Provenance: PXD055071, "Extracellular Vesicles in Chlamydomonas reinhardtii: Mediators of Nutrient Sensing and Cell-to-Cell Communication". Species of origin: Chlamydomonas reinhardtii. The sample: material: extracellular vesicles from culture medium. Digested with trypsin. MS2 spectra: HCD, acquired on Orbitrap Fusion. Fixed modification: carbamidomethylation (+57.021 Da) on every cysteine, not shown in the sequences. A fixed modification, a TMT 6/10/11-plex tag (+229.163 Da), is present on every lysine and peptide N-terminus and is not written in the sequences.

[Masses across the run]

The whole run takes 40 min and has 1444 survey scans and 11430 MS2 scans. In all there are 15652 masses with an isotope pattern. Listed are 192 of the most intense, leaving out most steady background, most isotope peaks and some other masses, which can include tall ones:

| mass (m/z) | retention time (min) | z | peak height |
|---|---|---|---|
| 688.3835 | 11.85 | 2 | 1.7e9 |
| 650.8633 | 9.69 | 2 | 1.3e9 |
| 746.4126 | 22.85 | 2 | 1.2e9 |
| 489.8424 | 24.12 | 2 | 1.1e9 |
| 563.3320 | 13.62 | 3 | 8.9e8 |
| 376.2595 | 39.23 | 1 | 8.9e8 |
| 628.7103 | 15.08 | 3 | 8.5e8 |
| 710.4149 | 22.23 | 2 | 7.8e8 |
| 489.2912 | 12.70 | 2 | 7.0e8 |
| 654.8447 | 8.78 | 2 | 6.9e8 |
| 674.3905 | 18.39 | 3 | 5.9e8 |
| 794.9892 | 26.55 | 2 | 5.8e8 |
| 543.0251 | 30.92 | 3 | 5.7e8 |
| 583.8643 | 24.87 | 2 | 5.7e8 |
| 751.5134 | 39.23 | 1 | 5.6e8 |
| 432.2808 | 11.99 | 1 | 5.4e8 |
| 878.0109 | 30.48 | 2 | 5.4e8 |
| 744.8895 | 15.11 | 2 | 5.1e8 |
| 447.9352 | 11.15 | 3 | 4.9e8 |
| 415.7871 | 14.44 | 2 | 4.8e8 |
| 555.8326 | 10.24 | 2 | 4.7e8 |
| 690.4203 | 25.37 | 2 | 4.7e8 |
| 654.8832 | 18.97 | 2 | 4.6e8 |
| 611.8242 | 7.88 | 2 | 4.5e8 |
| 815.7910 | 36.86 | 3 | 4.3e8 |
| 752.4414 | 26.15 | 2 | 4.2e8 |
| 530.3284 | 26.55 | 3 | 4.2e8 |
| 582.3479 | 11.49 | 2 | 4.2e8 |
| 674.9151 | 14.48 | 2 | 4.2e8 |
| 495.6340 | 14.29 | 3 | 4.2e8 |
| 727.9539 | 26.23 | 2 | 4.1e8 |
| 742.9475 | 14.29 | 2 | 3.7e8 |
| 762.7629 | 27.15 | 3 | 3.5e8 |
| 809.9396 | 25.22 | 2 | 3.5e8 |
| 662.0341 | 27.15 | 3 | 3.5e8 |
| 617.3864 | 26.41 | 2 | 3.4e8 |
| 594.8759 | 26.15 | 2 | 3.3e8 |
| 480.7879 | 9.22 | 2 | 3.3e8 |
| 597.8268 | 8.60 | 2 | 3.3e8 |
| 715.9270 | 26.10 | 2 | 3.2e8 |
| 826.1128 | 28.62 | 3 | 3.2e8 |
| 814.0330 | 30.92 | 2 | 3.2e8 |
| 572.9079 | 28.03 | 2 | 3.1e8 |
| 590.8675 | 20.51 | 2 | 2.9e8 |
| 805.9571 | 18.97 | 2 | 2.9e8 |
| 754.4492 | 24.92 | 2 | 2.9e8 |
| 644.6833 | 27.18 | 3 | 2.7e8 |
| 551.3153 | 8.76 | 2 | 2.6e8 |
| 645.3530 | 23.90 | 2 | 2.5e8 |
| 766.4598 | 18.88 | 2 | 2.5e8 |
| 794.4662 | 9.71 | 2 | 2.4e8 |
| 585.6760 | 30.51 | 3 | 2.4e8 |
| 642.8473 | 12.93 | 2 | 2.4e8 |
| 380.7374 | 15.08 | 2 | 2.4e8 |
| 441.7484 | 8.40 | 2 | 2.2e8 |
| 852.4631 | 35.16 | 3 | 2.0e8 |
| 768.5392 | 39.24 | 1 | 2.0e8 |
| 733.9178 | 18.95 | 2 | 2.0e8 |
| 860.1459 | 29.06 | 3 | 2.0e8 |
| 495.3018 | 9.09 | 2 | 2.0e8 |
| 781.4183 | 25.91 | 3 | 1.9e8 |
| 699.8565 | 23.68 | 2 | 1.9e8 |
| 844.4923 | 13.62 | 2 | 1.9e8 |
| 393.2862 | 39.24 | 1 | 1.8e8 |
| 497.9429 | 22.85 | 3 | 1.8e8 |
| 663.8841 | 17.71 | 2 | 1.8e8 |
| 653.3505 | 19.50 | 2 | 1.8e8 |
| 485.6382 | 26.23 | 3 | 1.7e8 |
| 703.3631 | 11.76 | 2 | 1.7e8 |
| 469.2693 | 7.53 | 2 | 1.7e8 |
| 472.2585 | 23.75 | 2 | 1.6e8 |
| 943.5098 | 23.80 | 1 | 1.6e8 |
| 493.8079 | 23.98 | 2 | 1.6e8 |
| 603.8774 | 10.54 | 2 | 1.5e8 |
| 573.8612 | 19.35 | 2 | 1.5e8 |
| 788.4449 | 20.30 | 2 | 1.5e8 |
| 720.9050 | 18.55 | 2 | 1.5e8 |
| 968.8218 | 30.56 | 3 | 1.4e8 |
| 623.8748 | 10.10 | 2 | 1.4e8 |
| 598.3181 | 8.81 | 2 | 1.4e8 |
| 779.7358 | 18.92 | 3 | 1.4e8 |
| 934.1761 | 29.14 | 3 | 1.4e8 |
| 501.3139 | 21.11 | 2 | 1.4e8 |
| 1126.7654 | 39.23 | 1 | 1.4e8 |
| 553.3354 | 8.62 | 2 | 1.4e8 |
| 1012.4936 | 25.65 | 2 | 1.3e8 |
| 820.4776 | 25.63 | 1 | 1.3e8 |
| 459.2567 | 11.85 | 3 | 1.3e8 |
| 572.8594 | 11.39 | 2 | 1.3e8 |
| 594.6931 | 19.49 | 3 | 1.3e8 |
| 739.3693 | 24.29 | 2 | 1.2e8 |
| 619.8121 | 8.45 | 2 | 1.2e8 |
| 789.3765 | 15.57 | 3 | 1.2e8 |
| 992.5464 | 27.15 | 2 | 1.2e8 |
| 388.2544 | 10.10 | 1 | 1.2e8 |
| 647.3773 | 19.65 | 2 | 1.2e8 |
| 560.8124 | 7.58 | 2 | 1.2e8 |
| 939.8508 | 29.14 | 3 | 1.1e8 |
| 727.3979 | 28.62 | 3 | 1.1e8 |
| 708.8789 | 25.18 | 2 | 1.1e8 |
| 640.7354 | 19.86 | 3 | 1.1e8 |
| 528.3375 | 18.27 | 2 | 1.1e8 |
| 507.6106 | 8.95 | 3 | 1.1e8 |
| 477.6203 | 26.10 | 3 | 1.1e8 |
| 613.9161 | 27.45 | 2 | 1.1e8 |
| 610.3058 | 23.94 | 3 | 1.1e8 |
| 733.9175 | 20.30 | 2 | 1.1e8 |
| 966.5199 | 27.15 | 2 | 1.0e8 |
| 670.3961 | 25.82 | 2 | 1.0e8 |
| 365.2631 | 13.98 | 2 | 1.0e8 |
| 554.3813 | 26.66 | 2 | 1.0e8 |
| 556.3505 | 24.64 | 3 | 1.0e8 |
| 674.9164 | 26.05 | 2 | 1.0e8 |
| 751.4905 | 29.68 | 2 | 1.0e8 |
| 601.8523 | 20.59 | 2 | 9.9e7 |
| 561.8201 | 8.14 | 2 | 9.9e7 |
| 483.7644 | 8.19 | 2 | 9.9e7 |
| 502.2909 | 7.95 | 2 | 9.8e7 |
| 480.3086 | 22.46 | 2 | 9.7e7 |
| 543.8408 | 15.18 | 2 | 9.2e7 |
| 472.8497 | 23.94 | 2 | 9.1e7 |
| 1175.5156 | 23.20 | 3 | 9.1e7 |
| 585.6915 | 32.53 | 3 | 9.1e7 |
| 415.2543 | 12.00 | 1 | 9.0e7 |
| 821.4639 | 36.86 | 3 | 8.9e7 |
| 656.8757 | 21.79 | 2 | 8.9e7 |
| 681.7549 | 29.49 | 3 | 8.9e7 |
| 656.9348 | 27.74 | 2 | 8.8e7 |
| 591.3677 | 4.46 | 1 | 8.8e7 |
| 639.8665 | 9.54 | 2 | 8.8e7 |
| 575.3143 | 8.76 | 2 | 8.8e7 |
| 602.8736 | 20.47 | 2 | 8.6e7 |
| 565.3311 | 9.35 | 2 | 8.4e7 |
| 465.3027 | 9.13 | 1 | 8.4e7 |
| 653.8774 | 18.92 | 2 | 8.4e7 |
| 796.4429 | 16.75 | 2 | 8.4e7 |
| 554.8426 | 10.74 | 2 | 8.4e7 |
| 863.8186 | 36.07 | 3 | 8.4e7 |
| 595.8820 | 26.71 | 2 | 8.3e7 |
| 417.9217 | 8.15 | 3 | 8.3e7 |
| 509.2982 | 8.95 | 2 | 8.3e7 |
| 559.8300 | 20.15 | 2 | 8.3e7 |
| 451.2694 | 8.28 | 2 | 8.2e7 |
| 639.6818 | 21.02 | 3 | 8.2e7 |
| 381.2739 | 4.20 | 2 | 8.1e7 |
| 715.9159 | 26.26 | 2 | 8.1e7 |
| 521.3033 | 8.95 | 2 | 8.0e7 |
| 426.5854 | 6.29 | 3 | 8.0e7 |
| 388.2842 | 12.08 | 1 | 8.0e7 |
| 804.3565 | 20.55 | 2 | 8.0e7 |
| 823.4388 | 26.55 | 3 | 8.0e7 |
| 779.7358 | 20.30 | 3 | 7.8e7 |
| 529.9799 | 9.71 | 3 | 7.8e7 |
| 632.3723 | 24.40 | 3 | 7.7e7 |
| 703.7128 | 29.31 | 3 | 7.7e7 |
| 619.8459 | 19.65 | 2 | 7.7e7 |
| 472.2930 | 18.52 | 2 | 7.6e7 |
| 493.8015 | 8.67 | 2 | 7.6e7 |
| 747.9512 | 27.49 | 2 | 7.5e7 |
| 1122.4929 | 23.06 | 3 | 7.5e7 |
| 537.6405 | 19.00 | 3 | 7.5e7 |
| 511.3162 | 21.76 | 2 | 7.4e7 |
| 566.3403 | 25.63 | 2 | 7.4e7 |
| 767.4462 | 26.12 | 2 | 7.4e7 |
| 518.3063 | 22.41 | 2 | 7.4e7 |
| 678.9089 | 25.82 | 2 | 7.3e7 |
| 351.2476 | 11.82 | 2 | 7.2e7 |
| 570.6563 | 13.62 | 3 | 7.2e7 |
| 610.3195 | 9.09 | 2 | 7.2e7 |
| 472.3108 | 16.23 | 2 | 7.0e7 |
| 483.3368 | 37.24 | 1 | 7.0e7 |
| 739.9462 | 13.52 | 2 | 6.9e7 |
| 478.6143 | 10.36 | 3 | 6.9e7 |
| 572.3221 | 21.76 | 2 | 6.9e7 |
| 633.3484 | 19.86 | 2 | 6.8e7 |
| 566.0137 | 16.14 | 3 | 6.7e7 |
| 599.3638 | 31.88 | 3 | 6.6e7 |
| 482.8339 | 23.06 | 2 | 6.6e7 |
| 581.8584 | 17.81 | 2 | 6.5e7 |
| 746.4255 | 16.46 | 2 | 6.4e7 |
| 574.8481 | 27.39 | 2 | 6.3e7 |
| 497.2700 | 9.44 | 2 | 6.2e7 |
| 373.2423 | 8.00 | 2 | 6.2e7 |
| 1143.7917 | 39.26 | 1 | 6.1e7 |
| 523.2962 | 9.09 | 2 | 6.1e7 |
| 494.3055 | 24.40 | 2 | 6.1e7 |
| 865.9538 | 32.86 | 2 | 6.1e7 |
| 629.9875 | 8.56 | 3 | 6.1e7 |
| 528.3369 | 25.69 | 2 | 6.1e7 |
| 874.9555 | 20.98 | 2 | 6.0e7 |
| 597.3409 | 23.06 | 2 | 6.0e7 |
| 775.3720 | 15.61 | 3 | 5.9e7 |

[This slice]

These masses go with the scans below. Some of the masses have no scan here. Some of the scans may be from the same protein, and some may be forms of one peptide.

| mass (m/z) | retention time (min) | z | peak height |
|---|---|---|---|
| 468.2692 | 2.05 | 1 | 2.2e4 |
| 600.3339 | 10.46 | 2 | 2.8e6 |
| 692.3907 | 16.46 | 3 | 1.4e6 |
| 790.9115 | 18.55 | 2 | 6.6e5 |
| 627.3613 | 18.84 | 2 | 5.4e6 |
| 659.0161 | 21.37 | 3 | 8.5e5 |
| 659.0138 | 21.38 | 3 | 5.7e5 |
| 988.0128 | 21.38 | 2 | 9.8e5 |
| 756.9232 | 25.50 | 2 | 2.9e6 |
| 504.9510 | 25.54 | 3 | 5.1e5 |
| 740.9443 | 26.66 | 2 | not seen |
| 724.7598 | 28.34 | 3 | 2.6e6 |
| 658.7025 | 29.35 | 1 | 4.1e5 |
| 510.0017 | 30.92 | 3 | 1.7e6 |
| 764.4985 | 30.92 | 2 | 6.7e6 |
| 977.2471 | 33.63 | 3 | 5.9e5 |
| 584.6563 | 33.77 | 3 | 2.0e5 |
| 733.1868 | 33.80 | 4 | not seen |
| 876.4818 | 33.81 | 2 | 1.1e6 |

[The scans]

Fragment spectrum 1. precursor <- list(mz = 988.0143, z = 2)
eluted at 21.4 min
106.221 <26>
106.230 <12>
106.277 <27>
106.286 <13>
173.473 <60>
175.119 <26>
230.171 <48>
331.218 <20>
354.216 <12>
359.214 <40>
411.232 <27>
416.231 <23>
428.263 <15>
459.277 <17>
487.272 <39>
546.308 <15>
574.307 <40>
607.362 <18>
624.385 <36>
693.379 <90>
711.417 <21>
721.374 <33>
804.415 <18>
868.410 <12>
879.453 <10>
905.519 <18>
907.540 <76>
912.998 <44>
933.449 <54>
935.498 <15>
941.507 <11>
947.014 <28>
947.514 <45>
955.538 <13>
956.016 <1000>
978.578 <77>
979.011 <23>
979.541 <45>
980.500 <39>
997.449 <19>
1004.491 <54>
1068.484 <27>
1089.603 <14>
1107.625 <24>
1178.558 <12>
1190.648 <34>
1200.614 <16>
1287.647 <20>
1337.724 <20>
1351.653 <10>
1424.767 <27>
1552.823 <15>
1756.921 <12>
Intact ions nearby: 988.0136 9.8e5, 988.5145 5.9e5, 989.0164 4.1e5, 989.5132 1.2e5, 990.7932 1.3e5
Proposed sequence: EGASFM(ox)EAPVSPVGPVR
P(correct): 99%
Protein: Uncharacterized protein (CHLRE_16g651550v5, A8J9F6)
Marked peaks: prec-CH4SO^2 (956.02); a5 (693.38); y10 (978.58); y9 (907.54); b8-CH4SO (1004.49); b7-CH4SO (933.45); tag ion (230.17); b4 (574.31); b1 (359.21); b3 (487.27); y6 (624.39); b5 (721.37); y4-NH3 (411.23); b8 (1068.48); y1 (175.12); y11 (1107.63); b2 (416.23); prec-H2O^2 (979.01); y7 (711.42); b11-CH4SO (1287.65); a1 (331.22); y13-CH4SO (1337.72); b7 (997.45); y6-NH3 (607.36); b6-CH4SO (804.42); a3 (459.28); b10-CH4SO (1200.61); a4 (546.31); y4 (428.26); y16-CH4SO (1552.82); y11-H2O (1089.60); y3-NH3 (354.22); b6 (868.41); b11 (1351.65)

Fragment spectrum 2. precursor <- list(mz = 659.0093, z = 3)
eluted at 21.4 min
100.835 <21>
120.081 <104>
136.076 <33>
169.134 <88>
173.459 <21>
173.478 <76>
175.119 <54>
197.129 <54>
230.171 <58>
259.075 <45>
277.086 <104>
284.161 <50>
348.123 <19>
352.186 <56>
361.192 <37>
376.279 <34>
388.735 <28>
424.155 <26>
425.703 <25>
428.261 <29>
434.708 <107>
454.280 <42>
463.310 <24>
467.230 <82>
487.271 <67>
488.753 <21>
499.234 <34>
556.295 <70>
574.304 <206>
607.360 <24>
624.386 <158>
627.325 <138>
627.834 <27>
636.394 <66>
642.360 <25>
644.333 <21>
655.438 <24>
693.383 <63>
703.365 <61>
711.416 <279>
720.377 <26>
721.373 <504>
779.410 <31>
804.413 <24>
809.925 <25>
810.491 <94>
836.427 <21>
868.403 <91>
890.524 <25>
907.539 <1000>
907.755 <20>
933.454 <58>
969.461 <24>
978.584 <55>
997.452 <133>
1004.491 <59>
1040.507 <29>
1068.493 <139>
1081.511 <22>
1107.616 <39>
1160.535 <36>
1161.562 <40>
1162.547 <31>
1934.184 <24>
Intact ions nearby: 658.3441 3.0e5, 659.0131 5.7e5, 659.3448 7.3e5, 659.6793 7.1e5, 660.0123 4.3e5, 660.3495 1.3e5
Same neutral mass as scan 1, at another charge and at about the same time. The peaks in common include scan 1's b8, y1, y4, y6, y7, y9, y10 and y11.
Proposed sequence: EGASFM(ox)EAPVSPVGPVR
P(correct): 99%
Protein: Uncharacterized protein (CHLRE_16g651550v5, A8J9F6)
Marked peaks: y9 (907.54); b5 (721.37); y7 (711.42); b4 (574.30); y6 (624.39); b8 (1068.49); b7 (997.45); imm F (120.08); internal M(ox)E (277.09); y8 (810.49); b6 (868.40); internal PV-CO (169.13); b4-H2O (556.30); b3 (487.27); a5 (693.38); b5-H2O (703.37); b8-CH4SO (1004.49); b7-CH4SO (933.45); tag ion (230.17); y10 (978.58); y1 (175.12); internal PV (197.13); internal PVS (284.16); internal M(ox)E-H2O (259.08); y9^2 (454.28); y11 (1107.62); y4 (428.26); y12^2 (627.83); internal FM(ox)E (424.16); y9-NH3 (890.52); b6-CH4SO (804.41); y6-NH3 (607.36); a7 (969.46); internal M(ox)EA (348.12)

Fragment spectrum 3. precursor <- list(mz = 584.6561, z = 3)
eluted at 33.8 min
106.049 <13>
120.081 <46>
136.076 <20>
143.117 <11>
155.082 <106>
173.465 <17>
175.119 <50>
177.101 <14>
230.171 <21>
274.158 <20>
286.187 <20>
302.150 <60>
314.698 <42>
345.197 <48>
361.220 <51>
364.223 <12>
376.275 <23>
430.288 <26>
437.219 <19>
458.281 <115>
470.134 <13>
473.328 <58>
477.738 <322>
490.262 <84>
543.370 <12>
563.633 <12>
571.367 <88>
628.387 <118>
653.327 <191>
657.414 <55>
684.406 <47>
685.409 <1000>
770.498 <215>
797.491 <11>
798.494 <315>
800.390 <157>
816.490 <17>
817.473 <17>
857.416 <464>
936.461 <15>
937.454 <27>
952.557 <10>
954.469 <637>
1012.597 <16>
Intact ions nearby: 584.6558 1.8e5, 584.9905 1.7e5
Proposed sequence: DLLGGIPGFYESVR
P(correct): 99%
Protein: Eukaryotic translation initiation factor 3 subunit K (CHLRE_12g515650v5, A8JHW7)
Marked peaks: b5 (685.41); y8 (954.47); y7 (857.42); y8^2 (477.74); b6 (798.49); a6 (770.50); y5 (653.33); y6 (800.39); b4 (628.39); b2 (458.28); internal PG (155.08); b3 (571.37); y4 (490.26); internal PGF (302.15); a5 (657.41); y3 (361.22); y1 (175.12); b1 (345.20); imm F (120.08); a2 (430.29); tag ion (230.17); imm Y (136.08); y8-H2O (936.46); a3 (543.37)

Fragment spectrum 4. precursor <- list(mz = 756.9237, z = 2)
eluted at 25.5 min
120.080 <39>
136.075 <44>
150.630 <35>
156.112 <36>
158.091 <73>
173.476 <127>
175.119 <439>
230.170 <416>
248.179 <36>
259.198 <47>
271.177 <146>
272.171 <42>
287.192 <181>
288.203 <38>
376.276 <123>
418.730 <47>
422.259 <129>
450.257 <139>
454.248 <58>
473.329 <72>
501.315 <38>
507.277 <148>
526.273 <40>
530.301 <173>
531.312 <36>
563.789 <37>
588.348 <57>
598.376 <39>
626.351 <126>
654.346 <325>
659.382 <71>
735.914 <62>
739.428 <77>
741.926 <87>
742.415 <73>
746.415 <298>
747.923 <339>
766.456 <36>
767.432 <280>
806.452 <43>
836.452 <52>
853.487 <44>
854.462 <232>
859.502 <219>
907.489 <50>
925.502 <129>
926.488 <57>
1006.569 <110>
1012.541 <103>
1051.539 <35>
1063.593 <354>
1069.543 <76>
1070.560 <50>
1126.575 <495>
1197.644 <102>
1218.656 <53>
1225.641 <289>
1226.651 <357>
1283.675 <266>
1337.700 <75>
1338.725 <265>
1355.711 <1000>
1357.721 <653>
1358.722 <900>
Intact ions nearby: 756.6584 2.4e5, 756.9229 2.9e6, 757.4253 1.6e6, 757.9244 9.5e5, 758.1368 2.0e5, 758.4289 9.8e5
Proposed sequence: GYGFISASGGVLR
P(correct): 99%
Protein: Pherophorin domain-containing protein (CHLRE_04g221450v5, A0A2K3DUA6)
Marked peaks: b10 (1126.58); y1 (175.12); tag ion (230.17); y12 (1226.65); y11 (1063.59); prec-H2O^2 (747.92); b4 (654.35); y8 (746.42); b11 (1225.64); b5 (767.43); b12 (1338.73); b6 (854.46); y9 (859.50); b1 (287.19); b3 (507.28); y2-NH3 (271.18); b2 (450.26); a2 (422.26); b7 (925.50); a4 (626.35); y10 (1006.57); b8 (1012.54); a11 (1197.64); b9 (1069.54); y1-NH3 (158.09); y7 (659.38); y6 (588.35); b6-H2O (836.45); b7-H2O (907.49); a1 (259.20); imm Y (136.08); imm F (120.08); y2 (288.20); y5 (501.32); b9-H2O (1051.54)

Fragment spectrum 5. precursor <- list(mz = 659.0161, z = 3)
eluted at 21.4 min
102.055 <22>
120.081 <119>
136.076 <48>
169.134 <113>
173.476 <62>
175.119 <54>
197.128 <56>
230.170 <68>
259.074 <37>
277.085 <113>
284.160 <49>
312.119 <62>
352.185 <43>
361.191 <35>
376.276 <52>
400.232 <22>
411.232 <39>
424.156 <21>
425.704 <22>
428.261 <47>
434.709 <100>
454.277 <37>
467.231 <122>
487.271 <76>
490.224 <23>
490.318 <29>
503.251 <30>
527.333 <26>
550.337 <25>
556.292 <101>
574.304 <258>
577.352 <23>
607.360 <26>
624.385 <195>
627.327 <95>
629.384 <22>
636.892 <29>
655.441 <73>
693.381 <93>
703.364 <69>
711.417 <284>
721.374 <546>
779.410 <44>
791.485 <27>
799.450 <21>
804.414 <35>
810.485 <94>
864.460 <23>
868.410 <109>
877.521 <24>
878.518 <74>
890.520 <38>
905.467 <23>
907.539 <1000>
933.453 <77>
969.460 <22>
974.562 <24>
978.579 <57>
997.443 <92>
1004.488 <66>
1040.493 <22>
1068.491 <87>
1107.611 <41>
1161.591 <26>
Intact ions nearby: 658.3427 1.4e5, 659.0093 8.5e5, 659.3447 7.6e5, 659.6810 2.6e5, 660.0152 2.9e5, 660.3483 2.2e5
The same neutral mass as scan 1, in a different charge state and at about the same time. Recurring here: that scan's b8, y1, y4, y6, y7, y9, y10 and y11.
Proposed sequence: EGASFM(ox)EAPVSPVGPVR
P(correct): 90%
Protein: Uncharacterized protein (CHLRE_16g651550v5, A8J9F6)
Marked peaks: y9 (907.54); b5 (721.37); y7 (711.42); b4 (574.30); y6 (624.39); imm F (120.08); internal PV-CO (169.13); internal M(ox)E (277.09); b6 (868.41); b4-H2O (556.29); y8 (810.49); a5 (693.38); b7 (997.44); b8 (1068.49); b7-CH4SO (933.45); b3 (487.27); b5-H2O (703.36); tag ion (230.17); b8-CH4SO (1004.49); y10 (978.58); internal PV (197.13); y1 (175.12); internal PVS (284.16); y4 (428.26); y11 (1107.61); y4-NH3 (411.23); y9-NH3 (890.52); y9^2 (454.28); internal M(ox)E-H2O (259.07); b6-CH4SO (804.41); y5 (527.33); y6-NH3 (607.36); a8 (1040.49); imm E (102.06); a7 (969.46); internal FM(ox)E (424.16)

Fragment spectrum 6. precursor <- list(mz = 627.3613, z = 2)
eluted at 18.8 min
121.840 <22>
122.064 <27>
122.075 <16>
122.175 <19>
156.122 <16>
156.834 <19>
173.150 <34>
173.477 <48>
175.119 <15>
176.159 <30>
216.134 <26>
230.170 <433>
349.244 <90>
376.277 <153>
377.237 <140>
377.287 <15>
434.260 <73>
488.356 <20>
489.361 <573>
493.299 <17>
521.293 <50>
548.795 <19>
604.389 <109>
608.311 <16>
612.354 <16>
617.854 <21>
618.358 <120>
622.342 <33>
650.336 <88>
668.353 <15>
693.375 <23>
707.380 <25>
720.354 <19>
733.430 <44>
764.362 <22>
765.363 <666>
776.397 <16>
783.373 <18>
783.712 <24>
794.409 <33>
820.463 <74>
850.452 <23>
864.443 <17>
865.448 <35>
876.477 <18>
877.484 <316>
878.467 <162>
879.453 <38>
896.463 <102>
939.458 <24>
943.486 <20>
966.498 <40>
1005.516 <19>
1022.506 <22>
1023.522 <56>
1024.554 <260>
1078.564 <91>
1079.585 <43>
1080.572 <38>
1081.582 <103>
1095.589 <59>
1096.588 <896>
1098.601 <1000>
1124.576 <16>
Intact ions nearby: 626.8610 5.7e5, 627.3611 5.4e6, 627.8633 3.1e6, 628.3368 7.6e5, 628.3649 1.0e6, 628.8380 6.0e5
Proposed sequence: FGSEDLK
P(correct): 99%
Protein: Nucleotide-diphospho-sugar transferase domain-containing protein (CHLRE_02g111000v5, A8I3B1)
Marked peaks: b5 (765.36); y2 (489.36); tag ion (230.17); y6 (877.48); y1 (376.28); b1 (377.24); prec-H2O^2 (618.36); y3 (604.39); a1 (349.24); b4 (650.34); y5 (820.46); b2 (434.26); b3 (521.29); y4 (733.43); a4 (622.34); a3 (493.30)

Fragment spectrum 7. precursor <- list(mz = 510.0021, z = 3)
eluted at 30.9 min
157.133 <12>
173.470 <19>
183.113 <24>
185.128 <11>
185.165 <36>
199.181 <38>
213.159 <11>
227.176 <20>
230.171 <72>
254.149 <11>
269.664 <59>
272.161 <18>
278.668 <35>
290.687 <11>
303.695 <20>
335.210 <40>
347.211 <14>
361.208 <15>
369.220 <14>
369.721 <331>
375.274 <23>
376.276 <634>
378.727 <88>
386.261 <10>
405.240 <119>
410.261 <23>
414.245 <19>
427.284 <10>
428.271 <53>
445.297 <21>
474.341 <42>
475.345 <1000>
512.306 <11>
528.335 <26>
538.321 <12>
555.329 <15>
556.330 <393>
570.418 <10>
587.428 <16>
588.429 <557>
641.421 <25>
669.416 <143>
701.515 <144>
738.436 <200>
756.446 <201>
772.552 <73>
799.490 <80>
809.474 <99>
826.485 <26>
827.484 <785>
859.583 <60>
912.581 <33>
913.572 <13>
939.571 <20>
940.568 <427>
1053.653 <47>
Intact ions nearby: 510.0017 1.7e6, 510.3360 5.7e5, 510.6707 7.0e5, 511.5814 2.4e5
Proposed sequence: PTQISALLVK
P(correct): 99%
Protein: Pherophorin domain-containing protein (CHLRE_04g221450v5, A0A2K3DUA6)
Marked peaks: y2 (475.35); b6 (827.48); y1 (376.28); y3 (588.43); b7 (940.57); b3 (556.33); b5 (756.45); b5-H2O (738.44); y4 (701.52); b4 (669.42); b6-H2O (809.47); a6 (799.49); y5 (772.55); tag ion (230.17); y6 (859.58); b2 (428.27); b8 (1053.65); internal LL-CO (199.18); internal LV-CO (185.17); a3 (528.34); a4 (641.42); b2-H2O (410.26); internal LL (227.18); internal ISA (272.16); b3-H2O (538.32); internal AL-CO (157.13); internal ISA-H2O (254.15); internal LV (213.16); internal AL (185.13); y3-H2O (570.42)

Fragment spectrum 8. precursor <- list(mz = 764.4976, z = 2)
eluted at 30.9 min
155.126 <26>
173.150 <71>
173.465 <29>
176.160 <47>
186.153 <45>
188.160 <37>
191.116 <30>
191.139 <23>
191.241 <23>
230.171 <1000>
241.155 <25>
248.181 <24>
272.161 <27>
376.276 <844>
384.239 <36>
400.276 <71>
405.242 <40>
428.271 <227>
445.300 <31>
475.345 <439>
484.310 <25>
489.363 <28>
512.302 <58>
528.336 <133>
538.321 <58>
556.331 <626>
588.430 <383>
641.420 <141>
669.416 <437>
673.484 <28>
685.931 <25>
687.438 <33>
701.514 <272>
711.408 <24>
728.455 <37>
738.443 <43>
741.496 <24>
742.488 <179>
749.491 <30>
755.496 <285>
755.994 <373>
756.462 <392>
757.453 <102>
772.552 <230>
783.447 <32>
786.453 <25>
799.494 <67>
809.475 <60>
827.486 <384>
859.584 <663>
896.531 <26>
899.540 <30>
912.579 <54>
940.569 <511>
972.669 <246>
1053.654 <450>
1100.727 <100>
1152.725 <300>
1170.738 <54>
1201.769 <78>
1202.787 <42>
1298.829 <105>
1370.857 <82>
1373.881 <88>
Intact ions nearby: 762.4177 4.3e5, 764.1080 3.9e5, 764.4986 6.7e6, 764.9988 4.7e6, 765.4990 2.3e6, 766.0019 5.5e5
The same neutral mass as scan 7, in a different charge state and at about the same time. Recurring here: scan 7's b7, b8, y1, y2, y3, y4, y5 and y6.
Proposed sequence: PTQISALLVK
P(correct): 99%
Protein: Pherophorin domain-containing protein (CHLRE_04g221450v5, A0A2K3DUA6)
Marked peaks: tag ion (230.17); y1 (376.28); y6 (859.58); b3 (556.33); b7 (940.57); b8 (1053.65); y2 (475.35); b4 (669.42); b6 (827.49); y3 (588.43); prec-H2O^2 13C (755.99); b9 (1152.73); prec-H2O^2 (755.50); y4 (701.51); y7 (972.67); y5 (772.55); b2 (428.27); a4 (641.42); a3 (528.34); y8 (1100.73); y9 (1201.77); a2 (400.28); a6 (799.49); b6-H2O (809.48); b3-H2O (538.32); a7 (912.58); b5-H2O (738.44); internal ISA (272.16)

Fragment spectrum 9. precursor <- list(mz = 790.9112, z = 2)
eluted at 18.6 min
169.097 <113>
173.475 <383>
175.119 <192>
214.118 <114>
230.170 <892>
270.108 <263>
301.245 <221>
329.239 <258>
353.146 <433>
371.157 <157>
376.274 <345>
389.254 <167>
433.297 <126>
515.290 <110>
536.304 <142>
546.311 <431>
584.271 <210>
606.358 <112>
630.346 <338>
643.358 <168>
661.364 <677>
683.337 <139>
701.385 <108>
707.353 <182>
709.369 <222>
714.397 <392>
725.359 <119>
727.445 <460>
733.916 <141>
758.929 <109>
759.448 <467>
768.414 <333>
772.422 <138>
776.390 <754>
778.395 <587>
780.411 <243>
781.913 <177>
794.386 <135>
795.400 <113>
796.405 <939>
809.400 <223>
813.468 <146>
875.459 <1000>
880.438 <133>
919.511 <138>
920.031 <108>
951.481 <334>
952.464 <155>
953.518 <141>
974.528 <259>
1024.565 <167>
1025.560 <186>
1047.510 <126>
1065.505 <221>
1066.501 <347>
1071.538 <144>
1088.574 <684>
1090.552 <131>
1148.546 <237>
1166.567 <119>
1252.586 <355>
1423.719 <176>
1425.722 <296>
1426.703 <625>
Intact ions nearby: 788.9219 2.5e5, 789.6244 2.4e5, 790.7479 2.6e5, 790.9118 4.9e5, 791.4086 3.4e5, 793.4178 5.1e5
Proposed sequence: VWDAASGECK
P(correct): 99%
Protein: Uncharacterized protein (CHLRE_08g364000v5, A0A2K3DGQ3)
Marked peaks: tag ion (230.17); y9 (1252.59); y8 (1066.50); y1 (376.27); b3 (630.35); y7 (951.48); b1 (329.24); y5 (809.40); a1 (301.25); prec-H2O^2 (781.91); y2 (536.30); b5 (772.42); y6 (880.44); b4 (701.39)

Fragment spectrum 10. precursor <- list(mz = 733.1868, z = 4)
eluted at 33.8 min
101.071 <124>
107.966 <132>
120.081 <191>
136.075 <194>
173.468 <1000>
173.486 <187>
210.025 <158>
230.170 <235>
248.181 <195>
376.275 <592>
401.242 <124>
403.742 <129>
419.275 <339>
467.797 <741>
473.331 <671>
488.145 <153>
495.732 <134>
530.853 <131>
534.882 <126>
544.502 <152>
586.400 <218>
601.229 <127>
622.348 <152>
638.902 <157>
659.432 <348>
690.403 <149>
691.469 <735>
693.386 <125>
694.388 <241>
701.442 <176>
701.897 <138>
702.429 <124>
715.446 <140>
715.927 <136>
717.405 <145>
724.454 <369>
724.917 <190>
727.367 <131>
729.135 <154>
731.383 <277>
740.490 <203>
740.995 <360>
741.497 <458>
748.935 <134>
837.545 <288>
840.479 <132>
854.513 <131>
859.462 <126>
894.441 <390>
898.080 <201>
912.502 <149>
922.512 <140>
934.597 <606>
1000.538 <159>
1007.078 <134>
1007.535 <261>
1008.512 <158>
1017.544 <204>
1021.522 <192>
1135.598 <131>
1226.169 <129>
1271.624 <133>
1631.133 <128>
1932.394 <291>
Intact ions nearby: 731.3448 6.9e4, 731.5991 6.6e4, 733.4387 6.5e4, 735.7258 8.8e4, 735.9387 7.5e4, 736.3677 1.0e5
Proposed sequence: SLEDGYLQSQVVPLLKPVEK
P(correct): 90%
Protein: Uncharacterized protein (CHLRE_17g701700v5, A8IQB8)
Marked peaks: y8^2 (691.47); y1 (376.28); y9^2 13C (741.50); b6 (894.44); y9^2 (741.00); b5 (731.38); b7 (1007.54); tag ion (230.17); y6^2 (586.40); y12^2 (898.08); imm Y (136.08); y4 (701.44); b8 (1135.60); imm Q (101.07)

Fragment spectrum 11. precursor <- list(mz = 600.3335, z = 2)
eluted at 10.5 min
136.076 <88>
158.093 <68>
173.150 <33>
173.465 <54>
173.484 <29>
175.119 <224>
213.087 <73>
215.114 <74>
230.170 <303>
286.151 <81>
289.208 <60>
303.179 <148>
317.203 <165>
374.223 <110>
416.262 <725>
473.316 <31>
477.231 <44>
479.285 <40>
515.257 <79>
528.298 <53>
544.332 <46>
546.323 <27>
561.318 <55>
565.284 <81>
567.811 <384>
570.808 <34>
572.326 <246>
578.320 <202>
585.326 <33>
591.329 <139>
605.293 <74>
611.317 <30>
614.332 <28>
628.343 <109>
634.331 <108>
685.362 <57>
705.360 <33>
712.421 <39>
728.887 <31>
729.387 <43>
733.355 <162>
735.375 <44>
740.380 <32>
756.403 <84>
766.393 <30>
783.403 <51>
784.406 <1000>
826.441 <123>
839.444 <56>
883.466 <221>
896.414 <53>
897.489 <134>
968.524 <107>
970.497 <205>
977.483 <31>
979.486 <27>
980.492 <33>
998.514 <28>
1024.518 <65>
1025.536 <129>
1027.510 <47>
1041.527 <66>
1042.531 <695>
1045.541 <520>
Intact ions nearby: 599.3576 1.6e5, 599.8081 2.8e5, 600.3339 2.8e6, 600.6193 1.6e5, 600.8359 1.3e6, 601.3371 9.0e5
Proposed sequence: SGPTPDIAGR
P(correct): 99%
Protein: Plastid lipid-associated protein/fibrillin conserved domain-containing protein (CHLRE_12g534250v5, A8IVP7)
Marked peaks: b6 (784.41); y4 (416.26); tag ion (230.17); b4 (572.33); y1 (175.12); y9 (883.47); b1 (317.20); y3 (303.18); prec-H2O^2 (591.33); b7 (897.49); b9 (1025.54); y8 (826.44); b2 (374.22); y6 (628.34); b8 (968.52); y3-NH3 (286.15); y2-NH3 (215.11); internal PD (213.09); y1-NH3 (158.09); a1 (289.21); a4 (544.33); y7 (729.39); b6-H2O (766.39); y6-NH3 (611.32)

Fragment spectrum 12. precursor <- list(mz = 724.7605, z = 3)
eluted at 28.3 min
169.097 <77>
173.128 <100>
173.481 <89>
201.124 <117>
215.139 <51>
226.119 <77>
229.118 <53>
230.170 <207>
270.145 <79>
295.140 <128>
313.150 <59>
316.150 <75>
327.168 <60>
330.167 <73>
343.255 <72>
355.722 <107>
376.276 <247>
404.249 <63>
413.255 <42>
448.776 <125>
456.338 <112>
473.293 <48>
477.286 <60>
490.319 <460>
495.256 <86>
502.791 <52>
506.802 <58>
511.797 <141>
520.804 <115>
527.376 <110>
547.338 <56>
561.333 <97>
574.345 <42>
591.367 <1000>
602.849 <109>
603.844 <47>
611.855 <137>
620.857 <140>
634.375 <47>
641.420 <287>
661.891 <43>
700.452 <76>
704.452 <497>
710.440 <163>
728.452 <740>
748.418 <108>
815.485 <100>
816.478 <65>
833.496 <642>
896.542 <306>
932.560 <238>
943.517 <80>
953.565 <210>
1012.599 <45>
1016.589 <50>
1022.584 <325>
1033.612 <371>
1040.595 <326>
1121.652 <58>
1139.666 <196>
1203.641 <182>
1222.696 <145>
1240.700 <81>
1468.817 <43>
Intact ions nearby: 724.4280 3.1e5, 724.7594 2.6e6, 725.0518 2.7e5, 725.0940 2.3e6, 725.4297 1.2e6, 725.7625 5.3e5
Proposed sequence: LIANSPAGSVTVEITNK
P(correct): 99%
Protein: Pherophorin domain-containing protein (CHLRE_04g221450v5, A0A2K3DUA6)
Marked peaks: y3 (591.37); b5 (728.45); y5 (833.50); y4 (704.45); y2 (490.32); y7 (1033.61); b9 (1040.60); b9-H2O (1022.58); b7 (896.54); b4 (641.42); y1 (376.28); y6 (932.56); b8 (953.57); tag ion (230.17); b10 (1139.67); b5-H2O (710.44); b11-H2O (1222.70); internal VT (201.12); b2 (456.34); b3 (527.38); y5-H2O (815.49); internal VT-CO (173.13); internal PAG (226.12); internal PA (169.10); a5 (700.45); internal TVE (330.17); b1 (343.26); internal SPAG (313.15); b10-H2O (1121.65); internal VE (229.12); internal IT (215.14); y7-NH3 (1016.59); y2-NH3 (473.29); a9 (1012.60); b13 (1468.82); y3-NH3 (574.35)

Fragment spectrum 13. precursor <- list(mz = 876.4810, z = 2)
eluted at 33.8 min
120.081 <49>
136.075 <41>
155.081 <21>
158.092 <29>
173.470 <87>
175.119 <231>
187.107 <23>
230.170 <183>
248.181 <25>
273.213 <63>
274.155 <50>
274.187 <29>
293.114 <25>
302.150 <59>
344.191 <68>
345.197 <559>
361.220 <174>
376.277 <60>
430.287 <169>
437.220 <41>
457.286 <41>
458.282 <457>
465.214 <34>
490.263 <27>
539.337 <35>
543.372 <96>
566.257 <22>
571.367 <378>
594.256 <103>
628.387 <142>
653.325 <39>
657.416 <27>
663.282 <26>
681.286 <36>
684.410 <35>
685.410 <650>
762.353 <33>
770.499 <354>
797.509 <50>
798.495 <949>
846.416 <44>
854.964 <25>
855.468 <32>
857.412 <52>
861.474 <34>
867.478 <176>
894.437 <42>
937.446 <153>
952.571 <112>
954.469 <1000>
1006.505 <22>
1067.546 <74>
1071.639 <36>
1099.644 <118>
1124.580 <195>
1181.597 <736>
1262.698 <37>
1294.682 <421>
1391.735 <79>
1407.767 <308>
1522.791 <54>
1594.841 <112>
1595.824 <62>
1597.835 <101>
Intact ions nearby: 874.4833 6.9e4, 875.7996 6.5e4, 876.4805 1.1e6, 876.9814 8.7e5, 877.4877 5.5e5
Same neutral mass as scan 3, in a different charge state and at about the same time. The peaks in common include scan 3's b5, b6, y1, y3, y4, y5, y7 and y8.
Proposed sequence: DLLGGIPGFYESVR
P(correct): 99%
Protein: Eukaryotic translation initiation factor 3 subunit K (CHLRE_12g515650v5, A8JHW7)
Marked peaks: y8 (954.47); b6 (798.50); y11 (1181.60); b5 (685.41); b1 (345.20); b2 (458.28); y12 (1294.68); b3 (571.37); a6 (770.50); y13 (1407.77); y1 (175.12); y10 (1124.58); tag ion (230.17); prec-H2O^2 (867.48); y3 (361.22); a2 (430.29); y8-NH3 (937.45); b4 (628.39); b9 (1099.64); b8 (952.57); internal PGFYE (594.26); a3 (543.37); b11 (1391.74); y9 (1067.55); y3-NH3 (344.19); internal PGF (302.15); y7 (857.41); imm F (120.08); imm Y (136.08); y5 (653.33); b10 (1262.70); internal PGFYES (681.29); a9 (1071.64); internal PGFY (465.21); y2 (274.19); y1-NH3 (158.09); y4 (490.26); a5 (657.42); internal YE (293.11); internal SV (187.11); internal PG (155.08)

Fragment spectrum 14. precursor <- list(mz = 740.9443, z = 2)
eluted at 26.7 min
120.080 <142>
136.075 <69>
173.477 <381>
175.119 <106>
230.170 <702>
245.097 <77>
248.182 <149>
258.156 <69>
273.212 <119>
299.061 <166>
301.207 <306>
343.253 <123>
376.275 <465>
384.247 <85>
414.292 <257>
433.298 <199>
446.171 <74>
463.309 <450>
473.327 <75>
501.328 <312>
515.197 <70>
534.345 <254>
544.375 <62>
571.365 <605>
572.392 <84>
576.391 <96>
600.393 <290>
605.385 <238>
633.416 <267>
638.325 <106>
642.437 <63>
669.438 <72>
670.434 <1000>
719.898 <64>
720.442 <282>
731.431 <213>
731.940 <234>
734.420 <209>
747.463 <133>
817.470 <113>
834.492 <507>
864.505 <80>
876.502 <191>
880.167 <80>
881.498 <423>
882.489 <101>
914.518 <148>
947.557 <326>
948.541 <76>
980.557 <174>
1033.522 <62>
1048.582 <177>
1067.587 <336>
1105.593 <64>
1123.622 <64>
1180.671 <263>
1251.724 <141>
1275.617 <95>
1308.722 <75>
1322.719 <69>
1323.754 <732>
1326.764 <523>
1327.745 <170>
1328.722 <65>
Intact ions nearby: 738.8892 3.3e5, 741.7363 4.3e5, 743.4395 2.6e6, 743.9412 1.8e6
Proposed sequence: ALSVFEATGK
P(correct): 99%
Protein: Plastid lipid-associated protein/fibrillin conserved domain-containing protein (CHLRE_12g534250v5, A8IVP7)
Marked peaks: tag ion (230.17); y1 (376.28); y6 (881.50); y8 (1067.59); b7 (947.56); b3 (501.33); b1 (301.21); b4 (600.39); y9 (1180.67); b2 (414.29); y3 (534.35); y4 (605.39); prec-H2O^2 (731.94); y5 (734.42); y2 (433.30); b6 (876.50); b8 (1048.58); y7 (980.56); imm F (120.08); b5 (747.46); a1 (273.21); a3 (473.33); b9 (1105.59)

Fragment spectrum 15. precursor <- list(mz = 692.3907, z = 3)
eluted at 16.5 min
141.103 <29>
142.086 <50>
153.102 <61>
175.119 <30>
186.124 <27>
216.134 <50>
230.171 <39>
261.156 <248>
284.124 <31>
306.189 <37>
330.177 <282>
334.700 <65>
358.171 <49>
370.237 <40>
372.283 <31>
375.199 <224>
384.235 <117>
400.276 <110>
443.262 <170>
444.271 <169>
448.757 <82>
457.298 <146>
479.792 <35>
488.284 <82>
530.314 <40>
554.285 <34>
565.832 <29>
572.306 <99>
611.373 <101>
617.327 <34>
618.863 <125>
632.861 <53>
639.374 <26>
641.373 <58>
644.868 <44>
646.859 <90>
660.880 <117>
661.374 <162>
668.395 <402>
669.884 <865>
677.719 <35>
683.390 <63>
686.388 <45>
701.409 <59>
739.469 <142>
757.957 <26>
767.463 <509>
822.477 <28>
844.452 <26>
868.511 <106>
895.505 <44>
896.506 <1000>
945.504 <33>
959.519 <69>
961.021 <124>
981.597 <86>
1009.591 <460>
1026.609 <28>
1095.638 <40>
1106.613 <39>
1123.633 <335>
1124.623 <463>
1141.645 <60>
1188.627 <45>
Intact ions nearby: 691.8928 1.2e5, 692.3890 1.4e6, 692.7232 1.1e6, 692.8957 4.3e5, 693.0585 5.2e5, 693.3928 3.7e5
Proposed sequence: KGQDATATGLLEQER
P(correct): 90%
Protein: Uncharacterized protein (CHLRE_03g199759v5, A8JBN8)
Marked peaks: b4^2 (444.27); b10^2 (701.41); prec-H2O^3 (686.39); y11 (1188.63); b9^2 (644.87); b6^2 (530.31); tag ion (230.17); b5^2 (479.79); y8 (945.50); y1 (175.12); b7^2 (565.83); b12^2 (822.48); b11^2 (757.96); y7 (844.45)

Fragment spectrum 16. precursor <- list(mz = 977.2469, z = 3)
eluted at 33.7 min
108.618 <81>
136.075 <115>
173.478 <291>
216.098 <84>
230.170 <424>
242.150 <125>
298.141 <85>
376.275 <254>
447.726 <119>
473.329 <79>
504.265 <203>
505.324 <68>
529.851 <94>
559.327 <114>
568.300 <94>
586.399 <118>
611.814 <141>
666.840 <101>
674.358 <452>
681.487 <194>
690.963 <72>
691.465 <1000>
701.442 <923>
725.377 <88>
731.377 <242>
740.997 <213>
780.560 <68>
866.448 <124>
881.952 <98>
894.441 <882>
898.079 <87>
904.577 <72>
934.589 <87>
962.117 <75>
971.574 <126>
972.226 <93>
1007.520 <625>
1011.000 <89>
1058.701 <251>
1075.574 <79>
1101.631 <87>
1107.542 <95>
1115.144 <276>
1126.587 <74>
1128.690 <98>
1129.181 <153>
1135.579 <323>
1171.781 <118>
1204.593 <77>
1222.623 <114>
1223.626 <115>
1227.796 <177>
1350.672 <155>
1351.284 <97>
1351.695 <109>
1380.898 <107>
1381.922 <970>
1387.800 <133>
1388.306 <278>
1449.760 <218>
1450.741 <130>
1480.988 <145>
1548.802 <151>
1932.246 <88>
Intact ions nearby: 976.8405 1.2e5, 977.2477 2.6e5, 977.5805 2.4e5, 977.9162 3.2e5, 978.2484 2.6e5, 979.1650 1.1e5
The same neutral mass as scan 10, at another charge and at about the same time. The peaks in common include that scan's b7, b8, y1, y4, y6^2, y8^2, y9^2 and y12^2.
Proposed sequence: SLEDGYLQSQVVPLLKPVEK
P(correct): 99%
Protein: Uncharacterized protein (CHLRE_17g701700v5, A8IQB8)
Marked peaks: y8^2 (691.47); y8 (1381.92); y4 (701.44); b6 (894.44); b7 (1007.52); b4 (674.36); tag ion (230.17); b8 (1135.58); b16^2 (1115.14); y1 (376.28); y5 (1058.70); b5 (731.38); b11 (1449.76); y9^2 (741.00); internal PLLK (681.49); b10 (1350.67); b12 (1548.80); y9 (1480.99); prec-NH3^3 (971.57); internal LQ (242.15); a6 (866.45); y6^2 (586.40); y6 (1171.78); b9 13C (1223.63); imm Y (136.08); b3 (559.33); b9 (1222.62); y16^2 (1128.69); y5^2 (529.85); y12^2 (898.08); internal QS (216.10); b9-H2O (1204.59); y13^2 (962.12); y2 (505.32)

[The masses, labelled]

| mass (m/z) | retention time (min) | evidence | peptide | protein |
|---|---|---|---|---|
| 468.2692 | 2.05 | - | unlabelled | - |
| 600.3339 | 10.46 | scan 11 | SGPTPDIAGR | Plastid lipid-associated protein/fibrillin conserved domain-containing protein (A8IVP7) |
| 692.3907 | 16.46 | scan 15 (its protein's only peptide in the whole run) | KGQDATATGLLEQER | Uncharacterized protein (A8JBN8) (rests on one peptide) |
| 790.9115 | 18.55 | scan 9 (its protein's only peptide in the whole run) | VWDAASGECK | Uncharacterized protein (A0A2K3DGQ3) (rests on one peptide) |
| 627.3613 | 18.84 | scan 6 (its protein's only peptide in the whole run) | FGSEDLK | Nucleotide-diphospho-sugar transferase domain-containing protein (A8I3B1) (rests on one peptide) |
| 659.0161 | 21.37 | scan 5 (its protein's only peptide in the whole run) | EGASFM(ox)EAPVSPVGPVR | Uncharacterized protein (A8J9F6) (rests on one peptide) |
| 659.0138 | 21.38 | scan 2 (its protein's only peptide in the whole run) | EGASFM(ox)EAPVSPVGPVR | Uncharacterized protein (A8J9F6) (rests on one peptide) |
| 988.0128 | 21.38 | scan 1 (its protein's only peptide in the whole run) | EGASFM(ox)EAPVSPVGPVR | Uncharacterized protein (A8J9F6) (rests on one peptide) |
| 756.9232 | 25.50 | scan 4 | GYGFISASGGVLR | Pherophorin domain-containing protein (A0A2K3DUA6) |
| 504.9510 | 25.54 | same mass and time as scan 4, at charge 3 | GYGFISASGGVLR | Pherophorin domain-containing protein (A0A2K3DUA6) |
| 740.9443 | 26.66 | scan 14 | ALSVFEATGK | Plastid lipid-associated protein/fibrillin conserved domain-containing protein (A8IVP7) |
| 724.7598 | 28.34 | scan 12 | LIANSPAGSVTVEITNK | Pherophorin domain-containing protein (A0A2K3DUA6) |
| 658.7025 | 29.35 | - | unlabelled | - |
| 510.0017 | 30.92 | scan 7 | PTQISALLVK | Pherophorin domain-containing protein (A0A2K3DUA6) |
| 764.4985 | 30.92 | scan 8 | PTQISALLVK | Pherophorin domain-containing protein (A0A2K3DUA6) |
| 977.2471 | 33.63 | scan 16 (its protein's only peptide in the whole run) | SLEDGYLQSQVVPLLKPVEK | Uncharacterized protein (A8IQB8) (rests on one peptide) |
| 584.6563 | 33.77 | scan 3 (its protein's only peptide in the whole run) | DLLGGIPGFYESVR | Eukaryotic translation initiation factor 3 subunit K (A8JHW7) (rests on one peptide) |
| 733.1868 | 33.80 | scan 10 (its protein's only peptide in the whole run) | SLEDGYLQSQVVPLLKPVEK | Uncharacterized protein (A8IQB8) (rests on one peptide) |
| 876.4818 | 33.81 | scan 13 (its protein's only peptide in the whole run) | DLLGGIPGFYESVR | Eukaryotic translation initiation factor 3 subunit K (A8JHW7) (rests on one peptide) |

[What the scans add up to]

- Scans 4, 7, 8 and 12: 3 peptides of Pherophorin domain-containing protein (CHLRE_04g221450v5, A0A2K3DUA6). These scans cover residues 128-144, 224-233 and 342-354 of its 756 residues.
- Scans 11 and 14: 2 peptides of Plastid lipid-associated protein/fibrillin conserved domain-containing protein (CHLRE_12g534250v5, A8IVP7). These scans cover residues 44-53 and 93-102 of its 213 residues.